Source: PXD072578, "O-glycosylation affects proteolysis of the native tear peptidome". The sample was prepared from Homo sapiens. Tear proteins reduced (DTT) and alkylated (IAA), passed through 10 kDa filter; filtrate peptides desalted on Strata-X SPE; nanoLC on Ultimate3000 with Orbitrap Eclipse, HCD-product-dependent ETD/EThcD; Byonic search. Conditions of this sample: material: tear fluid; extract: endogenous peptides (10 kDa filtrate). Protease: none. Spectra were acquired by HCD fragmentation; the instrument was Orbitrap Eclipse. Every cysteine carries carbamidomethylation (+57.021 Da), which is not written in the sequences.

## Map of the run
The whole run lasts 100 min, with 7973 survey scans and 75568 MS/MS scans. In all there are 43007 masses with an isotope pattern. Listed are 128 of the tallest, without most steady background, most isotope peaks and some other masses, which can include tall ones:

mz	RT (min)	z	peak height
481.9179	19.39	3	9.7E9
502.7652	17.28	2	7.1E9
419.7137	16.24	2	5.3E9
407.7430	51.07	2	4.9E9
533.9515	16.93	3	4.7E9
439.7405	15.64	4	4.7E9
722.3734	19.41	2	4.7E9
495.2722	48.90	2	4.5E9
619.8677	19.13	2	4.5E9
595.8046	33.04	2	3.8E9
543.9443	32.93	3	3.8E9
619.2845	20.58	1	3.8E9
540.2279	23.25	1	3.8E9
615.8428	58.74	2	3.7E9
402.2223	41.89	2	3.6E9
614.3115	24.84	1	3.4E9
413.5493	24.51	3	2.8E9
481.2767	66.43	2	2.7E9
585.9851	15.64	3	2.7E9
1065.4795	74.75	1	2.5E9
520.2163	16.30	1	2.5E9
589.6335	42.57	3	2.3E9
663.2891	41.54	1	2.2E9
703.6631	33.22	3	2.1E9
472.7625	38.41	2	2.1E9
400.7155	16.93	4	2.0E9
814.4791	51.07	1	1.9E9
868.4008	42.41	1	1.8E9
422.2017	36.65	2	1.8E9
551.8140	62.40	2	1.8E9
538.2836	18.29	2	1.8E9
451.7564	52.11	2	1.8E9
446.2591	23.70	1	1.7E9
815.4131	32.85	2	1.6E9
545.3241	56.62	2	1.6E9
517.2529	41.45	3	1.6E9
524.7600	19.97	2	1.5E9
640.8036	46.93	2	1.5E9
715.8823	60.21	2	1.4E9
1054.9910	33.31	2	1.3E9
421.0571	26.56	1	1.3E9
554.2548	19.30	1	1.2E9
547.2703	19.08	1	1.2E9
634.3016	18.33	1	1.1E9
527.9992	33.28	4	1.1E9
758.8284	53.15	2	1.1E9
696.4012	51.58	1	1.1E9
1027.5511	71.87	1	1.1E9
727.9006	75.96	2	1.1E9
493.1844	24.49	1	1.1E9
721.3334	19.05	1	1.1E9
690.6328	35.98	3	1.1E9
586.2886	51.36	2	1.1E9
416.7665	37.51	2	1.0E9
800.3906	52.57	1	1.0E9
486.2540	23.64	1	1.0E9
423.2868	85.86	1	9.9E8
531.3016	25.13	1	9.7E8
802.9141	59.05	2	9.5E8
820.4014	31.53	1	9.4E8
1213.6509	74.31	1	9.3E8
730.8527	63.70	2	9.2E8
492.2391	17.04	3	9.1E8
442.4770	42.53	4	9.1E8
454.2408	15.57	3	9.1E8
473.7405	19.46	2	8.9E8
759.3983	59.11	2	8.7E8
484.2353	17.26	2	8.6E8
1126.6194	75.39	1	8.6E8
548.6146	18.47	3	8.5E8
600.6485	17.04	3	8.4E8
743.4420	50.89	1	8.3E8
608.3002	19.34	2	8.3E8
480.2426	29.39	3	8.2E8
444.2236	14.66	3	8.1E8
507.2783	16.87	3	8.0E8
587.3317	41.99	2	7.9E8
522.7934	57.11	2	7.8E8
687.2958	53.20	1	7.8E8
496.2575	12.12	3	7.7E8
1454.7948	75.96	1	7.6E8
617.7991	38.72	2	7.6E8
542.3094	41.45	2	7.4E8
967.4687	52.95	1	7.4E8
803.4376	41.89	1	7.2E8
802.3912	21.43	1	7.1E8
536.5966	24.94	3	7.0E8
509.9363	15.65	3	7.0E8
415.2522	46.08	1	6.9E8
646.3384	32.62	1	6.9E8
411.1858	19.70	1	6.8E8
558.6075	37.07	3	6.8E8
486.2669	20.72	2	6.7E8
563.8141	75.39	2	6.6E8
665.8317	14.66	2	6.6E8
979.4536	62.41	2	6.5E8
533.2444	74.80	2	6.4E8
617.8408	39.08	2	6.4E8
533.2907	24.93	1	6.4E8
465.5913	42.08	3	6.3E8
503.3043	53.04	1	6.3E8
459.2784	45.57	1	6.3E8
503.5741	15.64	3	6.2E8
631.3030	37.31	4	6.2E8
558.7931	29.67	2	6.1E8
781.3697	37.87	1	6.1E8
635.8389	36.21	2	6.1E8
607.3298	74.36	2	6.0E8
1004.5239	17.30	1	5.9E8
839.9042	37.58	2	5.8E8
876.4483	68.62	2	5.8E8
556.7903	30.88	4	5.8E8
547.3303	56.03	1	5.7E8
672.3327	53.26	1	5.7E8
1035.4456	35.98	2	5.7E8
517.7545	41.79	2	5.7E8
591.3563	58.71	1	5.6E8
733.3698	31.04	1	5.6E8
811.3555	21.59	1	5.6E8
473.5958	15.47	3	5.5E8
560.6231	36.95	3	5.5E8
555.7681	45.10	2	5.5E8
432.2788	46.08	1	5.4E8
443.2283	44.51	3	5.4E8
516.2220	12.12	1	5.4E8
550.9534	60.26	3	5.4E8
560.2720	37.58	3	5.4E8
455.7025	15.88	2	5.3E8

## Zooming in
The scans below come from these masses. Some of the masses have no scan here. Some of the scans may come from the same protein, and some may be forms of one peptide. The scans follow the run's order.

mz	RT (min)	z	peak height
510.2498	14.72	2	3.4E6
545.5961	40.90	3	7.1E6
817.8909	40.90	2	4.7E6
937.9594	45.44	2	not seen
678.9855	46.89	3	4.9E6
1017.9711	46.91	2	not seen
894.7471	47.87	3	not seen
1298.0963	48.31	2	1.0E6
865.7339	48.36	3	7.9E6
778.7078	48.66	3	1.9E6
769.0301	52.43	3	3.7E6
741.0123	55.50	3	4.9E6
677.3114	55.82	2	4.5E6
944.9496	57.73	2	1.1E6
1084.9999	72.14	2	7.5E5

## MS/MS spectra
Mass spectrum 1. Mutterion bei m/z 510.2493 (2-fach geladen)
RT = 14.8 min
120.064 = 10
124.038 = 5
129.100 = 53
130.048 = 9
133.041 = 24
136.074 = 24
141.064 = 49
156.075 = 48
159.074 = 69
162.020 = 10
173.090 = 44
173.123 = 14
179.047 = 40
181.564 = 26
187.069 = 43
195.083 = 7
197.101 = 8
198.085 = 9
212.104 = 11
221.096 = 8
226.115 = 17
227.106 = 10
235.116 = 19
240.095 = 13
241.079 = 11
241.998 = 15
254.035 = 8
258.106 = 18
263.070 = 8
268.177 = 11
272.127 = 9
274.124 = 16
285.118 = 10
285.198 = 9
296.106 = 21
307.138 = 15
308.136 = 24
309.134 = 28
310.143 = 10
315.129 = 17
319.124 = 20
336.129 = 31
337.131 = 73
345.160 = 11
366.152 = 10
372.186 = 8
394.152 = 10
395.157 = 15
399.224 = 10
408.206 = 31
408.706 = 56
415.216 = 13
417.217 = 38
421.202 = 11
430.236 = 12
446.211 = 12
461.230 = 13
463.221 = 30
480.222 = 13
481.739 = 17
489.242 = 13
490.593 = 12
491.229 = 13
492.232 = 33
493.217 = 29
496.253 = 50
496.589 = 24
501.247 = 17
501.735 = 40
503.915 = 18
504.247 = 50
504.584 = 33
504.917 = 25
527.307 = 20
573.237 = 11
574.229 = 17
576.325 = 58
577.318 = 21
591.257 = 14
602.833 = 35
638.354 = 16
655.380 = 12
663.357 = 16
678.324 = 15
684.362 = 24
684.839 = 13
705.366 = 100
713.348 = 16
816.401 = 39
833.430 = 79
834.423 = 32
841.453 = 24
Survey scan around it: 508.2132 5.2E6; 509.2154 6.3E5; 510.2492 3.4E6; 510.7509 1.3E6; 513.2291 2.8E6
Best candidate: GEQELRKC (95%)
From: Lactotransferrin (LTF, P02788)
Labelled peaks: 705.366 = y5+; 833.430 = y6+; 159.074 = a2+; 576.325 = y4+; 408.706 = y6-NH3++; 187.069 = b2+; 179.047 = y1+; 501.735 = precursor-NH3++; 816.401 = y6-NH3+; 417.217 = y6++; 408.206 = y6-H2O++; 841.453 = b7+; 133.041 = imm. C(cam); 501.247 = precursor-H2O++; 315.129 = b3+; 481.739 = y7++; 713.348 = b6+; 307.138 = y2+; 446.211 = y3-NH3+

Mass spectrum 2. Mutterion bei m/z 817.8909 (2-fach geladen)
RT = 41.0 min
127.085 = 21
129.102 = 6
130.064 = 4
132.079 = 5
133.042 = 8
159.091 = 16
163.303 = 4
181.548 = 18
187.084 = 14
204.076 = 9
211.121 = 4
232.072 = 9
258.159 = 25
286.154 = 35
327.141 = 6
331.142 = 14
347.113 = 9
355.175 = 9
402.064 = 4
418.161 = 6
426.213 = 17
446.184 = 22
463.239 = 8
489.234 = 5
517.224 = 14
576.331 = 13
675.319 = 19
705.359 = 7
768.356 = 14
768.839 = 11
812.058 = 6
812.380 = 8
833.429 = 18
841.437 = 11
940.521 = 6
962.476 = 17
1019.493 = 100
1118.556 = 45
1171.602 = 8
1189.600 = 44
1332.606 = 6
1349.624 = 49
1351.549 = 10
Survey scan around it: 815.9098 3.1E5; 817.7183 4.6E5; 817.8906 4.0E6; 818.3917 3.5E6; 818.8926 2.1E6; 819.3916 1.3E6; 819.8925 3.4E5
Against scan 1, this peptide measures about 615.28 Da heavier. The peaks in common include scan 1's y4+, y5+ and y6+.
Best candidate: VWCAVGEQELRKC (99%)
From: Lactotransferrin (LTF, P02788)
Labelled peaks: 1019.493 = y8+; 1349.624 = y11+; 1118.556 = y9+; 1189.600 = y10+; 286.154 = b2+; 258.159 = a2+; 446.184 = b3+; 675.319 = y11++; 833.429 = y6+; 962.476 = y7+; 159.091 = imm. W; 331.142 = int CAV; 517.224 = b4+; 768.356 = y12++; 576.331 = y4+; 232.072 = int CA; 463.239 = y3+; 133.042 = imm. C(cam); 1171.602 = y10-H2O+; 705.359 = y5+; 1332.606 = y11-NH3+

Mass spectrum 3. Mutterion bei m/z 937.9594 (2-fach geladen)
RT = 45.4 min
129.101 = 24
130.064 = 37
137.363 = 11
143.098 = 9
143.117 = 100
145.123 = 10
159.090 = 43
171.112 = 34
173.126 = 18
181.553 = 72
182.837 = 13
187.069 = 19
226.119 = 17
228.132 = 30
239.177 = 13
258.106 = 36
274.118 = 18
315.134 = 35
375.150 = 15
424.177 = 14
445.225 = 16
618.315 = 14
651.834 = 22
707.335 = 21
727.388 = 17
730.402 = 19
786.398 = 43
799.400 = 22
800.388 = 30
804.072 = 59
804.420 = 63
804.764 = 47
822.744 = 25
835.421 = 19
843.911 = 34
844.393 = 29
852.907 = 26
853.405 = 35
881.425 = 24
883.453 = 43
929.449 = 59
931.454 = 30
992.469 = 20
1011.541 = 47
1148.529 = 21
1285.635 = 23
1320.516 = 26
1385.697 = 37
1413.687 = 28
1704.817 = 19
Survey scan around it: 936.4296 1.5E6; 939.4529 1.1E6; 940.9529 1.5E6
Best candidate: AVGEQELRKCNQWSGL (99%)
From: Lactotransferrin (LTF, P02788)
Labelled peaks: 143.117 = a2+; 929.449 = precursor-NH3++; 1011.541 = b9+; 159.090 = imm. W; 883.453 = b8+; 1385.697 = a12+; 853.405 = y14++ isotope; 171.112 = b2+; 843.911 = b14++; 228.132 = b3+; 800.388 = b13++; 844.393 = y14-NH3++; 1413.687 = b12+; 852.907 = y14++; 1285.635 = b11+; 992.469 = y8+; 1704.817 = y14+

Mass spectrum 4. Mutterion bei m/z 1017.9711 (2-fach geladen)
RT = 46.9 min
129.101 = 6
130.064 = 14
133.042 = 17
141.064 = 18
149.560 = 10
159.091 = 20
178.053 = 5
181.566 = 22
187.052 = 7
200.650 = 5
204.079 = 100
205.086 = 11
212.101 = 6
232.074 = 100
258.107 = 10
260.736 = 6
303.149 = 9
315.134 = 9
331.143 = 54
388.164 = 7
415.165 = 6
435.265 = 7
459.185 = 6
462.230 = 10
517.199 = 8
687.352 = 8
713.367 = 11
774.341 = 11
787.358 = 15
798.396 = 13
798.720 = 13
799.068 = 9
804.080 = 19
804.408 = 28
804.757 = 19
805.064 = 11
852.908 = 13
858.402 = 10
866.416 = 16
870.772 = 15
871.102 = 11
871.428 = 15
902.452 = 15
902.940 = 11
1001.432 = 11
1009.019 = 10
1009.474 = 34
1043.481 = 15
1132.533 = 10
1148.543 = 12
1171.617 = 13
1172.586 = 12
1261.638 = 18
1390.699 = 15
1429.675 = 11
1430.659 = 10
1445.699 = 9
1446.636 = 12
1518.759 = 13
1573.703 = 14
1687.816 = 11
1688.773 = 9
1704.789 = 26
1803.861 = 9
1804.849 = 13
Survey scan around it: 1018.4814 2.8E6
Compared with scan 3, this peptide measures about 160.02 Da heavier. The peaks in common include scan 3's y14+ and y14++. Shifted by that mass: that scan's b2+ to 331.143 (b3+ here), b3+ to 388.164 (b4+ here), b8+ to 1043.481 (b9+ here), b12+ to 1573.703 (b13+ here).
Best candidate: CAVGEQELRKCNQWSGL (99%)
From: Lactotransferrin (LTF, P02788)
Labelled peaks: 204.079 = a2+; 232.074 = b2+; 331.143 = b3+; 1009.474 = precursor-NH3++; 1704.789 = y14+; 159.091 = imm. W; 1261.638 = y10+; 133.042 = a1+; 902.452 = y15++; 1390.699 = y11+; 1043.481 = b9+; 787.358 = b13++; 1573.703 = b13+; 852.908 = y14++; 1518.759 = y12+; 1148.543 = y9+; 1687.816 = y14-NH3+; 462.230 = y4+; 258.107 = int EQ; 1803.861 = y15+; 303.149 = a3+; 517.199 = b5+; 388.164 = b4+

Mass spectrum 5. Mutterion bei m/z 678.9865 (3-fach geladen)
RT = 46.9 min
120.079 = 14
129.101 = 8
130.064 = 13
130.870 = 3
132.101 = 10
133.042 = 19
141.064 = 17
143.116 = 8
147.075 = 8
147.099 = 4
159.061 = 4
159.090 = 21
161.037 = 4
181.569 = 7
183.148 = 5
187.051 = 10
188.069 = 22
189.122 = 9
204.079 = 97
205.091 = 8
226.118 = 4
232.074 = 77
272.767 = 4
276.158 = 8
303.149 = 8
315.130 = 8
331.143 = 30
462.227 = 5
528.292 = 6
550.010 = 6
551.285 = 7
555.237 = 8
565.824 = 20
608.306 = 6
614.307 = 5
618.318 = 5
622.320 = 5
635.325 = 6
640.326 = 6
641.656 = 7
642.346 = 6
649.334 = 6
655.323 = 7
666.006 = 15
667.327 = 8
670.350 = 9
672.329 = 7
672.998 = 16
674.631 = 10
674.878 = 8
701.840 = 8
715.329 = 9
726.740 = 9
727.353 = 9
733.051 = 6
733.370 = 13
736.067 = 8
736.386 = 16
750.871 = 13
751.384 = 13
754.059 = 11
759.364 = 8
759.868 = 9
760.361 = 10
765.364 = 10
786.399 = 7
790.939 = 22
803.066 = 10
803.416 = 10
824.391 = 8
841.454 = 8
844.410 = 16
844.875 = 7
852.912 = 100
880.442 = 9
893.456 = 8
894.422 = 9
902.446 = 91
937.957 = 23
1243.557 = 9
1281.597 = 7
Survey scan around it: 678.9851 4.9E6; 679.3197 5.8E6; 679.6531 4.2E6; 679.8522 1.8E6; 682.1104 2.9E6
The same neutral mass as scan 4, at another charge and at about the same time. Shared peaks include that scan's b2+, b3+, y4+, y14++ and y15++.
Best candidate: CAVGEQELRKCNQWSGL (99%)
From: Lactotransferrin (LTF, P02788)
Labelled peaks: 852.912 = y14++; 204.079 = a2+; 902.446 = y15++; 232.074 = b2+; 331.143 = b3+; 937.957 = y16++; 159.090 = imm. W; 133.042 = a1+; 844.410 = y14-NH3++; 750.871 = y12-H2O++; 132.101 = y1+; 759.868 = y12++; 189.122 = y2+; 303.149 = a3+; 893.456 = y15-H2O++; 276.158 = y3+; 824.391 = y13++; 315.130 = int GEQ; 622.320 = y10-H2O++; 462.227 = y4+

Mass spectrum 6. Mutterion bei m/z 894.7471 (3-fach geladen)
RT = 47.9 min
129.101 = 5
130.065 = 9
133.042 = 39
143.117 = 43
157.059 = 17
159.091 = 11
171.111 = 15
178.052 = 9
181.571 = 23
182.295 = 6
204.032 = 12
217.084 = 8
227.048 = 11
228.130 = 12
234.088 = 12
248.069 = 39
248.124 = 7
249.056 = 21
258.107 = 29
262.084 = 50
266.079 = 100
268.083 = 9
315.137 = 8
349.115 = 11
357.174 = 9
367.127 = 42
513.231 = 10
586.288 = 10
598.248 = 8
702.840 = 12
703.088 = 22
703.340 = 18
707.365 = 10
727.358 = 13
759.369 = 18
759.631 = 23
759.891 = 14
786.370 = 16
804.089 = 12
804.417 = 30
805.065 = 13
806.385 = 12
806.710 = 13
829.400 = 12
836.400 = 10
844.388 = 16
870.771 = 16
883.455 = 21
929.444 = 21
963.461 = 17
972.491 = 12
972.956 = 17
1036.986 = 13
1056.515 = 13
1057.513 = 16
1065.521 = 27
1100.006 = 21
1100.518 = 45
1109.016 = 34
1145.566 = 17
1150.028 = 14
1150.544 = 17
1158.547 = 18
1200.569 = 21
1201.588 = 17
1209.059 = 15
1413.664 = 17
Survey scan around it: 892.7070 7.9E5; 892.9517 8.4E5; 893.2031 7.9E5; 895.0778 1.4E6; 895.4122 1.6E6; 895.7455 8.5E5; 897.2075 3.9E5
Compared with scan 3, this peptide measures about 807.32 Da heavier. The peaks in common include scan 3's b2+, b3+, b8+ and b12+.
Best candidate: AVGEQELRKCNQWSGLSEGSVTCS (99%)
From: Lactotransferrin (LTF, P02788)
Labelled peaks: 266.079 = y2+; 262.084 = int TC; 1100.518 = b20-NH3++; 143.117 = a2+; 367.127 = y3+; 248.069 = y2-H2O+; 133.042 = imm. C(cam); 1109.016 = b20++; 258.107 = int EQ; 1065.521 = b19++; 1100.006 = b20-H2O++; 1200.569 = b22-NH3++; 883.455 = b8+; 1158.547 = b21++; 963.461 = b17-H2O++; 1413.664 = b12+; 1209.059 = b22++; 171.111 = b2+; 1150.028 = b21-NH3++; 727.358 = b7+; 1036.986 = b18++; 1056.515 = b19-H2O++; 228.130 = b3+; 234.088 = int TC-CO; 159.091 = imm. W; 349.115 = y3-H2O+; 586.288 = b10++; 357.174 = b4+

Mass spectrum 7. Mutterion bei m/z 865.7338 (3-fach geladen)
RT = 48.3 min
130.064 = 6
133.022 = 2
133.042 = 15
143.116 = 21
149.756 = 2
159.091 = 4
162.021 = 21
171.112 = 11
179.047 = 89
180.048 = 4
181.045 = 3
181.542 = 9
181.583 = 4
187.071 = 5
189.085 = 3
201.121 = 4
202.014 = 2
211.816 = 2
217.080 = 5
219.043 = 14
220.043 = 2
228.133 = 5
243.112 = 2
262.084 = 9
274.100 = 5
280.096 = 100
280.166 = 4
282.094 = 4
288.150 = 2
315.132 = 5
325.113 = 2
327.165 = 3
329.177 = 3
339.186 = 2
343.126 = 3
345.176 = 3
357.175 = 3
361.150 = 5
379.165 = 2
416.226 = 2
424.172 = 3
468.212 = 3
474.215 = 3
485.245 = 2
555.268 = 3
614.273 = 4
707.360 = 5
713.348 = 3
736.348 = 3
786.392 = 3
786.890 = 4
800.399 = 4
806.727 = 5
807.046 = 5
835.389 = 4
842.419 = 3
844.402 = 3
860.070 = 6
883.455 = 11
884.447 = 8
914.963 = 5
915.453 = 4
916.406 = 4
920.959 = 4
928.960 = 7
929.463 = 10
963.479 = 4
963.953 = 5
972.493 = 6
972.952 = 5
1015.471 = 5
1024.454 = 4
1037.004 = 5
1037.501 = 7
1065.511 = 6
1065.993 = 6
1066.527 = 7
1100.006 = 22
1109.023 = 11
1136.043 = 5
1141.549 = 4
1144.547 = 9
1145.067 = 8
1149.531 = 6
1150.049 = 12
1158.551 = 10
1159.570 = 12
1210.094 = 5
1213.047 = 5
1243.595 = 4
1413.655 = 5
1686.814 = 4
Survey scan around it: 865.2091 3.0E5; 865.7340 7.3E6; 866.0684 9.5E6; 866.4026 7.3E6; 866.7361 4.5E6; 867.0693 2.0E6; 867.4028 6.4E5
Against scan 6, the neutral mass is about 87.04 Da lighter. The peaks in common include scan 6's b2+, b3+, b4+, b8+, b18++, b19++, b20++ and b21++.
Best candidate: AVGEQELRKCNQWSGLSEGSVTC (99%)
From: Lactotransferrin (LTF, P02788)
Labelled peaks: 280.096 = y2+; 179.047 = y1+; 1100.006 = b20-H2O++; 143.116 = a2+; 133.042 = imm. C(cam); 1150.049 = b21-NH3++; 171.112 = b2+; 1109.023 = b20++; 883.455 = b8+; 929.463 = b16++ isotope; 1158.551 = b21++; 262.084 = y2-H2O+; 928.960 = b16++; 1037.501 = b18++ isotope; 1065.511 = b19++; 1149.531 = b21-H2O++; 860.070 = precursor-NH3+++; 228.133 = b3+; 963.953 = b17-NH3++; 217.080 = int SE; 315.132 = int GEQ; 1213.047 = y21++; 1037.004 = b18++; 361.150 = y3-H2O+; 187.071 = int GE; 707.360 = b12++; 180.048 = y1+ isotope; 159.091 = imm. W; 201.121 = int LS; 1686.814 = b14+; 963.479 = b17-H2O++; 800.399 = b13++; 614.273 = b6+; 835.389 = b14-NH3++; 357.175 = b4+; 345.176 = int SGLS; 468.212 = b5-NH3+; 189.085 = int SE-CO; 379.165 = y3+

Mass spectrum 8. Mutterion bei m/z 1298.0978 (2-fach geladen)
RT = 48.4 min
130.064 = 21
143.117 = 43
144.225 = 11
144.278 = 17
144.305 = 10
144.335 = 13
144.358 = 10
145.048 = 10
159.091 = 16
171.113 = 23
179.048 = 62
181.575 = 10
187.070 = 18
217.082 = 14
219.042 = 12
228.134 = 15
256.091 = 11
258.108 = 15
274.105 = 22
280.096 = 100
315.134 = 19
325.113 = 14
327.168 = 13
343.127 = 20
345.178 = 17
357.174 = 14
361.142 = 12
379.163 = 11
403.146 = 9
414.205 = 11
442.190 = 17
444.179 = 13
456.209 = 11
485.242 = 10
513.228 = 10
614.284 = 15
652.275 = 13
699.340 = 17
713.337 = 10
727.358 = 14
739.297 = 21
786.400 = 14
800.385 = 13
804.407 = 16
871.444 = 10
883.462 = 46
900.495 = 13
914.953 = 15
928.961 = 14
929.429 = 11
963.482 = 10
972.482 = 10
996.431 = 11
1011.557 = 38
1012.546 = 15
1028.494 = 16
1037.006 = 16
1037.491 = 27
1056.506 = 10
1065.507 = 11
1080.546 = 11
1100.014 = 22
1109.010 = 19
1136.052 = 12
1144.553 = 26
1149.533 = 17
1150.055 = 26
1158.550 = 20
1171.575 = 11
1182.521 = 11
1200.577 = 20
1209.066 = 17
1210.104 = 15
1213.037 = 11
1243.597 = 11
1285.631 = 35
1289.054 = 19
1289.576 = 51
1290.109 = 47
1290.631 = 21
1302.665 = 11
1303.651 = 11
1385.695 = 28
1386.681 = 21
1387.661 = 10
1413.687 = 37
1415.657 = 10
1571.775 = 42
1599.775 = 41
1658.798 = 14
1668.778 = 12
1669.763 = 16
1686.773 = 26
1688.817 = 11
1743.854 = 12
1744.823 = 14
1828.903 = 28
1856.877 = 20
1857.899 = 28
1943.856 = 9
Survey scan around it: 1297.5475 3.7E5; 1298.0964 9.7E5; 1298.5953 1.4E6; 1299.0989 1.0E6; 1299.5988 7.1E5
The same neutral mass as scan 7, at another charge and at about the same time. The peaks in common include that scan's b18++, b19++, b20++, b21++, y1+, y2+, y3+ and y21++.
Best candidate: AVGEQELRKCNQWSGLSEGSVTC (99%)
From: Lactotransferrin (LTF, P02788)
Labelled peaks: 280.096 = y2+; 179.048 = y1+; 1289.576 = precursor-NH3++; 883.462 = b8+; 143.117 = a2+; 1571.775 = a13+; 1599.775 = b13+; 1011.557 = b9+; 1413.687 = b12+; 1285.631 = b11+; 1385.695 = a12+; 1828.903 = a16+; 1150.055 = b21-NH3++; 1686.773 = b14+; 171.113 = b2+; 1100.014 = b20-H2O++; 274.105 = int SEG; 739.297 = y7+; 1158.550 = b21++; 1200.577 = b22-NH3++; 1856.877 = b16+; 1109.010 = b20++; 187.070 = int GE; 1149.533 = b21-H2O++; 1209.066 = b22++; 345.178 = int SGLS; 1028.494 = b18-NH3++; 1669.763 = b14-NH3+; 159.091 = imm. W; 1037.006 = b18++; 228.134 = b3+; 258.108 = int EQ; 614.284 = b6+; 928.961 = b16++; 727.358 = b7+; 1658.798 = a14+; 357.174 = b4+; 217.082 = int SE; 800.385 = b13++; 1743.854 = b15+; 1668.778 = b14-H2O+; 379.163 = y3+; 996.431 = y10+; 1182.521 = y11+; 1213.037 = y21++; 1171.575 = b10+; 1065.507 = b19++; 256.091 = int SEG-H2O; 972.482 = b17++; 963.482 = b17-H2O++; 1056.506 = b19-H2O++; 485.242 = b5+

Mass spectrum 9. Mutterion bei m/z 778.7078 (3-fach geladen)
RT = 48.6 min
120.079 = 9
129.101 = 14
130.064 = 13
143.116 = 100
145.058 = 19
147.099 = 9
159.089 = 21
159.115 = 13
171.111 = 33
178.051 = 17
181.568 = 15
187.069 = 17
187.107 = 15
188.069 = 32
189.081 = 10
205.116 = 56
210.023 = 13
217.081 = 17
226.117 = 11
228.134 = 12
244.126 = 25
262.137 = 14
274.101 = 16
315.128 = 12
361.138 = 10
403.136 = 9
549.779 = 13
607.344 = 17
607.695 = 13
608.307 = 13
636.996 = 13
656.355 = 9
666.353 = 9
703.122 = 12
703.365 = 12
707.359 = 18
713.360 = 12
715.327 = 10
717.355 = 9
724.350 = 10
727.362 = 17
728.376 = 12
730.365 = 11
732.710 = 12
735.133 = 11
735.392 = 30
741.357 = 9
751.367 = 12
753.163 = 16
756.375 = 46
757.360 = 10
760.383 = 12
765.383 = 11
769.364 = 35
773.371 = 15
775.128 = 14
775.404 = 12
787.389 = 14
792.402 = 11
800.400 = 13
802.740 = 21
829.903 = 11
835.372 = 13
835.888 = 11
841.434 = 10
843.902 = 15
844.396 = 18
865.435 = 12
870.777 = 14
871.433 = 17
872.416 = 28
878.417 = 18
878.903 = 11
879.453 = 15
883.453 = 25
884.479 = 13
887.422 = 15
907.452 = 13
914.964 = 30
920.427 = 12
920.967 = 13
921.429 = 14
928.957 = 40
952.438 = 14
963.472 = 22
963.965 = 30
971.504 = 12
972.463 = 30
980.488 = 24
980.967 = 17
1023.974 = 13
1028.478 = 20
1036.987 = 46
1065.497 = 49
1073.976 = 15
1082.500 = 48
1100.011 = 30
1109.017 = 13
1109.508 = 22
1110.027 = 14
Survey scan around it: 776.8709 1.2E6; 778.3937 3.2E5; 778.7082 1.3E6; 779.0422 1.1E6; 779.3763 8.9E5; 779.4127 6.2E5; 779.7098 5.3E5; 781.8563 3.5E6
Compared with scan 7, the neutral mass is about 261.08 Da lighter. Shared peaks include that scan's b3+, b8+, b12++, b13++, b16++, b18++, b19++ and b20++. Shifted by that mass, divided by the ion's charge: that scan's y21++ to 1082.500 (y19++ here).
Best candidate: AVGEQELRKCNQWSGLSEGSV (99%)
From: Lactotransferrin (LTF, P02788)
Labelled peaks: 143.116 = a2+; 205.116 = y2+; 1065.497 = b19++; 1082.500 = y19++; 1036.987 = b18++; 928.957 = b16++; 171.111 = b2+; 972.463 = b17++; 963.965 = b17-NH3++; 1100.011 = b20-H2O++; 872.416 = b15++; 244.126 = y3-H2O+; 883.453 = b8+; 980.488 = y17-H2O++; 963.472 = b17-H2O++; 159.089 = imm. W; 1028.478 = b18-NH3++; 145.058 = int SG; 707.359 = b12++; 187.069 = int GE; 217.081 = int SE; 727.362 = b7+; 980.967 = y17-NH3++; 274.101 = int SEG; 187.107 = y2-H2O+; 1073.976 = y19-NH3++; 843.902 = b14++; 262.137 = y3+; 921.429 = y9+; 1109.017 = b20++; 800.400 = b13++; 920.427 = b16-NH3++; 865.435 = b8-H2O+; 315.128 = int GEQ; 228.134 = b3+; 717.355 = y8-H2O+; 403.136 = int CNQ

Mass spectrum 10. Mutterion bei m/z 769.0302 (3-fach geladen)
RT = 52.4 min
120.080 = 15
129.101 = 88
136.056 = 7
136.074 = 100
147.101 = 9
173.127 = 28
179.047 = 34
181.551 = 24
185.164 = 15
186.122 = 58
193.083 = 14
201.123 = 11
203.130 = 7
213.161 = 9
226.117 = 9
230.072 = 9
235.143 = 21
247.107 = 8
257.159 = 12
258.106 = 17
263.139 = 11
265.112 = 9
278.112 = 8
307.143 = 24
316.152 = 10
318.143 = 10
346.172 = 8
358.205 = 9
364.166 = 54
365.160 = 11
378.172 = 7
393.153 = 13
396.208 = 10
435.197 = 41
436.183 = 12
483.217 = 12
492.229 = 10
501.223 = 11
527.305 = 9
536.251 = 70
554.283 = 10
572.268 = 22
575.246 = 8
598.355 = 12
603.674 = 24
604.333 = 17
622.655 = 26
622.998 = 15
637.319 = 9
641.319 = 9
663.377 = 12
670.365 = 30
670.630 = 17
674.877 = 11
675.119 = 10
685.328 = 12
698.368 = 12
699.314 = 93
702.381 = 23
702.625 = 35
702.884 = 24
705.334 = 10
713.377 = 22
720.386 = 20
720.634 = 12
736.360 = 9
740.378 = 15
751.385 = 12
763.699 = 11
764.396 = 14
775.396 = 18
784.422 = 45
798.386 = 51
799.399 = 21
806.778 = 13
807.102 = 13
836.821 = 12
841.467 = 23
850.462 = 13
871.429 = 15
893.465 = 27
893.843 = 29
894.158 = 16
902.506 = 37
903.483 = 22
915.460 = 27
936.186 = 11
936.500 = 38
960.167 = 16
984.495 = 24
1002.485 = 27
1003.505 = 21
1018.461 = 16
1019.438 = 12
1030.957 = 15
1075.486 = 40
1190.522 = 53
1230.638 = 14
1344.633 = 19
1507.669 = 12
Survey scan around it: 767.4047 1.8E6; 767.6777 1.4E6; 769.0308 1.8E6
Best candidate: VLKGEADAMSLDGGYVYTAGKC (99%)
From: Lactotransferrin (LTF, P02788)
Labelled peaks: 136.074 = imm. Y; 699.314 = y6+; 536.251 = y5+; 364.166 = y3+; 1190.522 = y11+; 798.386 = y7+; 784.422 = b8+; 435.197 = y4+; 1075.486 = y10+; 179.047 = y1+; 1002.485 = b10+; 915.460 = b9+; 984.495 = b10-H2O+; 307.143 = y2+; 713.377 = b7+; 1344.633 = b14+; 1018.461 = y9+; 185.164 = a2+; 257.159 = int AGK; 598.355 = b6+; 501.223 = y9-NH3++; 316.152 = int SLD; 213.161 = b2+; 278.112 = int GGY

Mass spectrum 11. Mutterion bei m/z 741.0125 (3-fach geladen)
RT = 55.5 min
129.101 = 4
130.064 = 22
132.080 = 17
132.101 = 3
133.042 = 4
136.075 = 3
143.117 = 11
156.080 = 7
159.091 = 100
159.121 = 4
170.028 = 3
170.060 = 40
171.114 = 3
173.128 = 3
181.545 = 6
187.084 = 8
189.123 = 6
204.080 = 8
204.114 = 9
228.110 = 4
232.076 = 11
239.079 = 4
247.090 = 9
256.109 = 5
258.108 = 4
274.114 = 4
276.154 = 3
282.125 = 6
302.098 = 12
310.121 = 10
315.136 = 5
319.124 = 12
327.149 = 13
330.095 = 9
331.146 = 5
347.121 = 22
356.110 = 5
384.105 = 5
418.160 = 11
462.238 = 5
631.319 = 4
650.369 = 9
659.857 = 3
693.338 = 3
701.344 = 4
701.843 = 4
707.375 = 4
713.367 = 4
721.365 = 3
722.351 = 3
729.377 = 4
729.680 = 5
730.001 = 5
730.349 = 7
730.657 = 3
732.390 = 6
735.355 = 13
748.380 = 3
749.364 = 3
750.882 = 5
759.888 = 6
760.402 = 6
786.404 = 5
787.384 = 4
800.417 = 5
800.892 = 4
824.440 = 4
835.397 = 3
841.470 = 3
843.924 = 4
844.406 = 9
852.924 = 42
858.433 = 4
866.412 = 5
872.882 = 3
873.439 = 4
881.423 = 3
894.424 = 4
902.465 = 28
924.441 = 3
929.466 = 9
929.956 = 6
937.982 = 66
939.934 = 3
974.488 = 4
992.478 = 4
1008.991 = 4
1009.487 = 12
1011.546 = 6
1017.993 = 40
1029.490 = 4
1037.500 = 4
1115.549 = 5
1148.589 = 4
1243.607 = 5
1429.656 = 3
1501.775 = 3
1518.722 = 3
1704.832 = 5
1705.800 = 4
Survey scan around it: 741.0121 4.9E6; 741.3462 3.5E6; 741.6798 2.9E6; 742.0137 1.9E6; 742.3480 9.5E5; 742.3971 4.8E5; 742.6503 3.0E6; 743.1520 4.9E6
Against scan 5, the neutral mass is about 186.08 Da heavier. Recurring here: that scan's y1+, y2+, y3+, y4+, y14++ and y15++. Moved by the same mass: that scan's b2+ to 418.160 (b3+ here).
Best candidate: WCAVGEQELRKCNQWSGL (99%)
From: Lactotransferrin (LTF, P02788)
Labelled peaks: 159.091 = imm. W; 937.982 = y16++; 852.924 = y14++; 1017.993 = y17++; 902.465 = y15++; 347.121 = b2+; 735.355 = precursor-NH3+++; 319.124 = a2+; 1009.487 = y17-NH3++; 418.160 = b3+; 929.466 = y16-NH3++; 844.406 = y14-NH3++; 759.888 = y12++; 189.123 = y2+; 331.146 = int CAV; 750.882 = y12-H2O++; 1704.832 = y14+; 462.238 = y4+; 1148.589 = y9+; 992.478 = y8+; 631.319 = y10++; 1008.991 = y17-H2O++; 843.924 = y14-H2O++; 1518.722 = y12+; 276.154 = y3+; 132.101 = y1+; 171.114 = y2-H2O+

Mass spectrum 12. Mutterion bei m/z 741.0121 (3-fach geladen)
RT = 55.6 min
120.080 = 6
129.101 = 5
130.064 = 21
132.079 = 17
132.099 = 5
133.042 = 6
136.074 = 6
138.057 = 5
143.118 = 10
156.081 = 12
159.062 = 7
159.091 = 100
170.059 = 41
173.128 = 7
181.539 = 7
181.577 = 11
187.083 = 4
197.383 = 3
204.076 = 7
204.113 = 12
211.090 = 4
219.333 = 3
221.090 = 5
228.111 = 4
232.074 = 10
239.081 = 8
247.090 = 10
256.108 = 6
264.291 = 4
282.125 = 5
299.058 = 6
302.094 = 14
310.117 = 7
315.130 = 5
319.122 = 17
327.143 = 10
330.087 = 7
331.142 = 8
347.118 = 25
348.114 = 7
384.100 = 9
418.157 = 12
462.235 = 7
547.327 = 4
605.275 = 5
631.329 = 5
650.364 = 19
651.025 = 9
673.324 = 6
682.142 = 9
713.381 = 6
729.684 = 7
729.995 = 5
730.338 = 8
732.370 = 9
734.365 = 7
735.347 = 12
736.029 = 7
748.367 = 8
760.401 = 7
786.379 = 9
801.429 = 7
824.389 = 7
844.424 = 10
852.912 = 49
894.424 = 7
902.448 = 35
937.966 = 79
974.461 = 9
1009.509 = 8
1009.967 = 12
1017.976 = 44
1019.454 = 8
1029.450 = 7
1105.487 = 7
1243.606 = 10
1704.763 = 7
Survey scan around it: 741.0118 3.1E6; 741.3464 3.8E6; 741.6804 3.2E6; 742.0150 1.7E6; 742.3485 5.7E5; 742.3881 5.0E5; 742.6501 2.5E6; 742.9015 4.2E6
The same precursor as scan 11 and at about the same time. The peaks in common include scan 11's b3+, y1+, y4+, y10++, y14++, y15++, y16++ and y17++.
Best candidate: WCAVGEQELRKCNQWSGL (90%)
From: Lactotransferrin (LTF, P02788)
Labelled peaks: 159.091 = imm. W; 937.966 = y16++; 852.912 = y14++; 1017.976 = y17++; 902.448 = y15++; 347.118 = b2+; 319.122 = a2+; 735.347 = precursor-NH3+++; 418.157 = b3+; 232.074 = int CA; 974.461 = y8-H2O+; 331.142 = int CAV; 824.389 = y13++; 462.235 = y4+; 133.042 = imm. C(cam); 315.130 = int GEQ; 132.099 = y1+; 631.329 = y10++

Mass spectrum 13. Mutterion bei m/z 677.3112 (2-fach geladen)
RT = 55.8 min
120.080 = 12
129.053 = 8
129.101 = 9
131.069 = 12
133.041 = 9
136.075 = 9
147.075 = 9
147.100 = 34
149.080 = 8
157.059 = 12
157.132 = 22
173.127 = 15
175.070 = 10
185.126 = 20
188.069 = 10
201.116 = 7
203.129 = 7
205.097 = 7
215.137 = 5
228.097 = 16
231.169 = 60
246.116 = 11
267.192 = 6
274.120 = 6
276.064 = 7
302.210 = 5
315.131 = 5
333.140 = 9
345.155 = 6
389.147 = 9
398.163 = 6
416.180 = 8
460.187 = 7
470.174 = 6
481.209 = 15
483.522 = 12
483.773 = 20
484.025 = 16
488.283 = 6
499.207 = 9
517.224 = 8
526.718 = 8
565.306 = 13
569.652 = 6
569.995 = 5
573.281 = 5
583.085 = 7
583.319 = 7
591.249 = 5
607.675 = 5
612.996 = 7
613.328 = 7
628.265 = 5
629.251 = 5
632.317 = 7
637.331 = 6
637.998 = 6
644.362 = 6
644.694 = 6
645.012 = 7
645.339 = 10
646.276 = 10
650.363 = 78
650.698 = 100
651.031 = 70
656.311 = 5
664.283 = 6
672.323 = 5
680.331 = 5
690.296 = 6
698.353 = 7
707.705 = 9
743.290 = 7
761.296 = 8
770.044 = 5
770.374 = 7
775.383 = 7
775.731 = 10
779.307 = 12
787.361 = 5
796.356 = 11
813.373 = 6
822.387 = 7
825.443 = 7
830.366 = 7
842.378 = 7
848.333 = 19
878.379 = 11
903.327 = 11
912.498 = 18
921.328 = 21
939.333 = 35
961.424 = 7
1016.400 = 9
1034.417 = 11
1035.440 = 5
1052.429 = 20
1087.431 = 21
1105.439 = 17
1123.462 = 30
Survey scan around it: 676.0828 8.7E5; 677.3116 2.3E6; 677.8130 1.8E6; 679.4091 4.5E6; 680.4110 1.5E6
Best candidate: SSASTTEDCIALV (99%)
From: Lactotransferrin (LTF, P02788)
Labelled peaks: 231.169 = y2+; 939.333 = b9+; 1123.462 = b11+; 921.328 = b9-H2O+; 1052.429 = b10+; 1105.439 = b11-H2O+; 228.097 = b3-H2O+; 779.307 = b8+; 157.059 = b2-H2O+; 1034.417 = b10-H2O+; 646.276 = b7-H2O+; 175.070 = b2+; 333.140 = b4+; 389.147 = int DCI; 147.075 = a2+; 761.296 = b8-H2O+; 416.180 = b5-H2O+; 517.224 = b6-H2O+; 460.187 = int DCIA; 664.283 = b7+; 315.131 = b4-H2O+; 302.210 = y3+

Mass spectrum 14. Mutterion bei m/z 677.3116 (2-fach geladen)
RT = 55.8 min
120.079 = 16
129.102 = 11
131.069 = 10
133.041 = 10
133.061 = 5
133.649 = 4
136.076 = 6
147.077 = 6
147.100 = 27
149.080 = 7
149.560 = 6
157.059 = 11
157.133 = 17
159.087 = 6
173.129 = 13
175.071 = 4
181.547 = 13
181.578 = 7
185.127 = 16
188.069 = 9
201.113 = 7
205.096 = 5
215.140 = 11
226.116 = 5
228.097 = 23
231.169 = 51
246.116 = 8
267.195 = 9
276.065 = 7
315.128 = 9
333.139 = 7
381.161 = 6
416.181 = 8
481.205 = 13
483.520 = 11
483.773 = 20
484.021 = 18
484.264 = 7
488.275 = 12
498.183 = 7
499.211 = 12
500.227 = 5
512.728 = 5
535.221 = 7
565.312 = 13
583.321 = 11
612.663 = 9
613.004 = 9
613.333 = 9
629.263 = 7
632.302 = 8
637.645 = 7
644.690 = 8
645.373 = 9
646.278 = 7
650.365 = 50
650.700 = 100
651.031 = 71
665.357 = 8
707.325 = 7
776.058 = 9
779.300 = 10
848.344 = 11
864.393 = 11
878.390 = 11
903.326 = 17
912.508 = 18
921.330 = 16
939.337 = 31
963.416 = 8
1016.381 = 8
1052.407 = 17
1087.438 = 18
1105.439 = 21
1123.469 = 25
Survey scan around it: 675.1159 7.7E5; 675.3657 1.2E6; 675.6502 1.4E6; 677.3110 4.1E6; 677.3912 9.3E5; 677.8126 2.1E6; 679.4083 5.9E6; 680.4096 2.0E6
The same precursor as scan 13 and at about the same time. Shared peaks include that scan's b2+, b4+, b8+, b9+, b10+, b11+ and y2+.
Best candidate: SSASTTEDCIALV (99%)
From: Lactotransferrin (LTF, P02788)
Labelled peaks: 231.169 = y2+; 939.337 = b9+; 1123.469 = b11+; 228.097 = b3-H2O+; 1105.439 = b11-H2O+; 1052.407 = b10+; 921.330 = b9-H2O+; 157.059 = b2-H2O+; 779.300 = b8+; 133.041 = imm. C(cam); 315.128 = b4-H2O+; 416.181 = b5-H2O+; 646.278 = b7-H2O+; 333.139 = b4+; 147.077 = a2+; 175.071 = b2+

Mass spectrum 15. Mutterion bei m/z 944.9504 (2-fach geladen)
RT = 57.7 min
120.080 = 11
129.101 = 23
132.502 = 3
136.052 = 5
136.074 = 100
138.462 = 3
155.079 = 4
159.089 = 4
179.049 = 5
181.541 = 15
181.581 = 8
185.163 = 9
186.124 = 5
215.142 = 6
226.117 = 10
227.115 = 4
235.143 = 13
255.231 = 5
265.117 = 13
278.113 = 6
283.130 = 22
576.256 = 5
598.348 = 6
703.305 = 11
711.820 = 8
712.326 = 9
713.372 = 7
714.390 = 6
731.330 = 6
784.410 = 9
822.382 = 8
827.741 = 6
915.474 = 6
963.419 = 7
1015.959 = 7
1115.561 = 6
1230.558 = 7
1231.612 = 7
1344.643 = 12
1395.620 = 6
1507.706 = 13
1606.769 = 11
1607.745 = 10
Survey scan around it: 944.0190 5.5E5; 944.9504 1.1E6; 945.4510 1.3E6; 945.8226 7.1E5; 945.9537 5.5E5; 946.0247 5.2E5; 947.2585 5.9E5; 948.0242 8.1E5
Relative to scan 10, this peptide measures about 416.18 Da lighter. Shared peaks include scan 10's b6+, b7+, b8+, b9+ and b14+. Moved by the same mass: scan 10's y6+ to 283.130 (y2+ here).
Best candidate: VLKGEADAMSLDGGYVYT (90%)
From: Lactotransferrin (LTF, P02788)
Labelled peaks: 136.074 = imm. Y; 283.130 = y2+; 1507.706 = b15+; 265.117 = y2-H2O+; 1344.643 = b14+; 1606.769 = b16+; 185.163 = a2+; 784.410 = b8+; 713.372 = b7+; 1115.561 = b11+; 915.474 = b9+; 278.113 = int GGY; 598.348 = b6+; 186.124 = int KG

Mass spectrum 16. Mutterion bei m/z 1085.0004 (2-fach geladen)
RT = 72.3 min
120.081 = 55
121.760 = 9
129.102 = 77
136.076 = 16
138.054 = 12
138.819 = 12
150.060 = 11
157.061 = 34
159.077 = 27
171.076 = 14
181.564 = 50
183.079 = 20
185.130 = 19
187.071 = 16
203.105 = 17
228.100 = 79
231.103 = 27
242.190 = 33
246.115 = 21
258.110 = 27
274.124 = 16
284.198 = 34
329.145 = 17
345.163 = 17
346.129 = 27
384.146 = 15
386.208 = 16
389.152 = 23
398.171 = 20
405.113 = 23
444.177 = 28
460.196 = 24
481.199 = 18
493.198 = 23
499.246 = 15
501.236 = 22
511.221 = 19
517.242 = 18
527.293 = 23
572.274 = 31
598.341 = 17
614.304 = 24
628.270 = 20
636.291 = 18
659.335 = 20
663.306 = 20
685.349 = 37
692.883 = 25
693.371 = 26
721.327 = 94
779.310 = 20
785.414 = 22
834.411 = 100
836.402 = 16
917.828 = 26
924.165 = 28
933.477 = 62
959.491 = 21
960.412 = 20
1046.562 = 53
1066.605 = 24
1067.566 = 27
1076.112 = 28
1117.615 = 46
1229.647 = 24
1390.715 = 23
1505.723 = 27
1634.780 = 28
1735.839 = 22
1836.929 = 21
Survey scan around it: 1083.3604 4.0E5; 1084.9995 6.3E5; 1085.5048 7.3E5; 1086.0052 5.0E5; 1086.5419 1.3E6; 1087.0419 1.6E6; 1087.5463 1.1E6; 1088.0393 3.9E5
Best candidate: SSASTTEDCIALVLKGEADAM (90%)
From: Lactotransferrin (LTF, P02788)
Labelled peaks: 834.411 = y8+; 721.327 = y7+; 228.100 = b3-H2O+; 933.477 = y9+; 1046.562 = y10+; 1117.615 = y11+; 284.198 = int ALV; 157.061 = b2-H2O+; 1634.780 = y15+; 258.110 = int GEA; 346.129 = int TED; 1505.723 = y14+; 389.152 = y4-H2O+; 1390.715 = y13+; 405.113 = int EDC; 1735.839 = y16+; 779.310 = b8+; 345.163 = int CIA; 386.208 = int KGEA; 150.060 = y1+

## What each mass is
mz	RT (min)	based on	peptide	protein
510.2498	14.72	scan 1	GEQELRKC	LTF
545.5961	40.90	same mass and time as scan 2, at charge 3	VWCAVGEQELRKC	LTF
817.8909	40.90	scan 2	VWCAVGEQELRKC	LTF
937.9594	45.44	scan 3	AVGEQELRKCNQWSGL	LTF
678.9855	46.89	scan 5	CAVGEQELRKCNQWSGL	LTF
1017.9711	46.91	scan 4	CAVGEQELRKCNQWSGL	LTF
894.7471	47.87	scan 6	AVGEQELRKCNQWSGLSEGSVTCS	LTF
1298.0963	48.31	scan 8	AVGEQELRKCNQWSGLSEGSVTC	LTF
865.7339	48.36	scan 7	AVGEQELRKCNQWSGLSEGSVTC	LTF
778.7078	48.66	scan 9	AVGEQELRKCNQWSGLSEGSV	LTF
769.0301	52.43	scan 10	VLKGEADAMSLDGGYVYTAGKC	LTF
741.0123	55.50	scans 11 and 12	WCAVGEQELRKCNQWSGL	LTF
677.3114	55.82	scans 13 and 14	SSASTTEDCIALV	LTF
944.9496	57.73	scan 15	VLKGEADAMSLDGGYVYT	LTF
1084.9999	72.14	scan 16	SSASTTEDCIALVLKGEADAM	LTF

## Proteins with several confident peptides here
- Scans 1, 2, 3, 4, 5, 6, 7, 8, 9, 10, 11, 12, 13, 14, 15 and 16: 12 peptides of Lactotransferrin (LTF, P02788). These scans cover residues 365-424 of its 710 residues.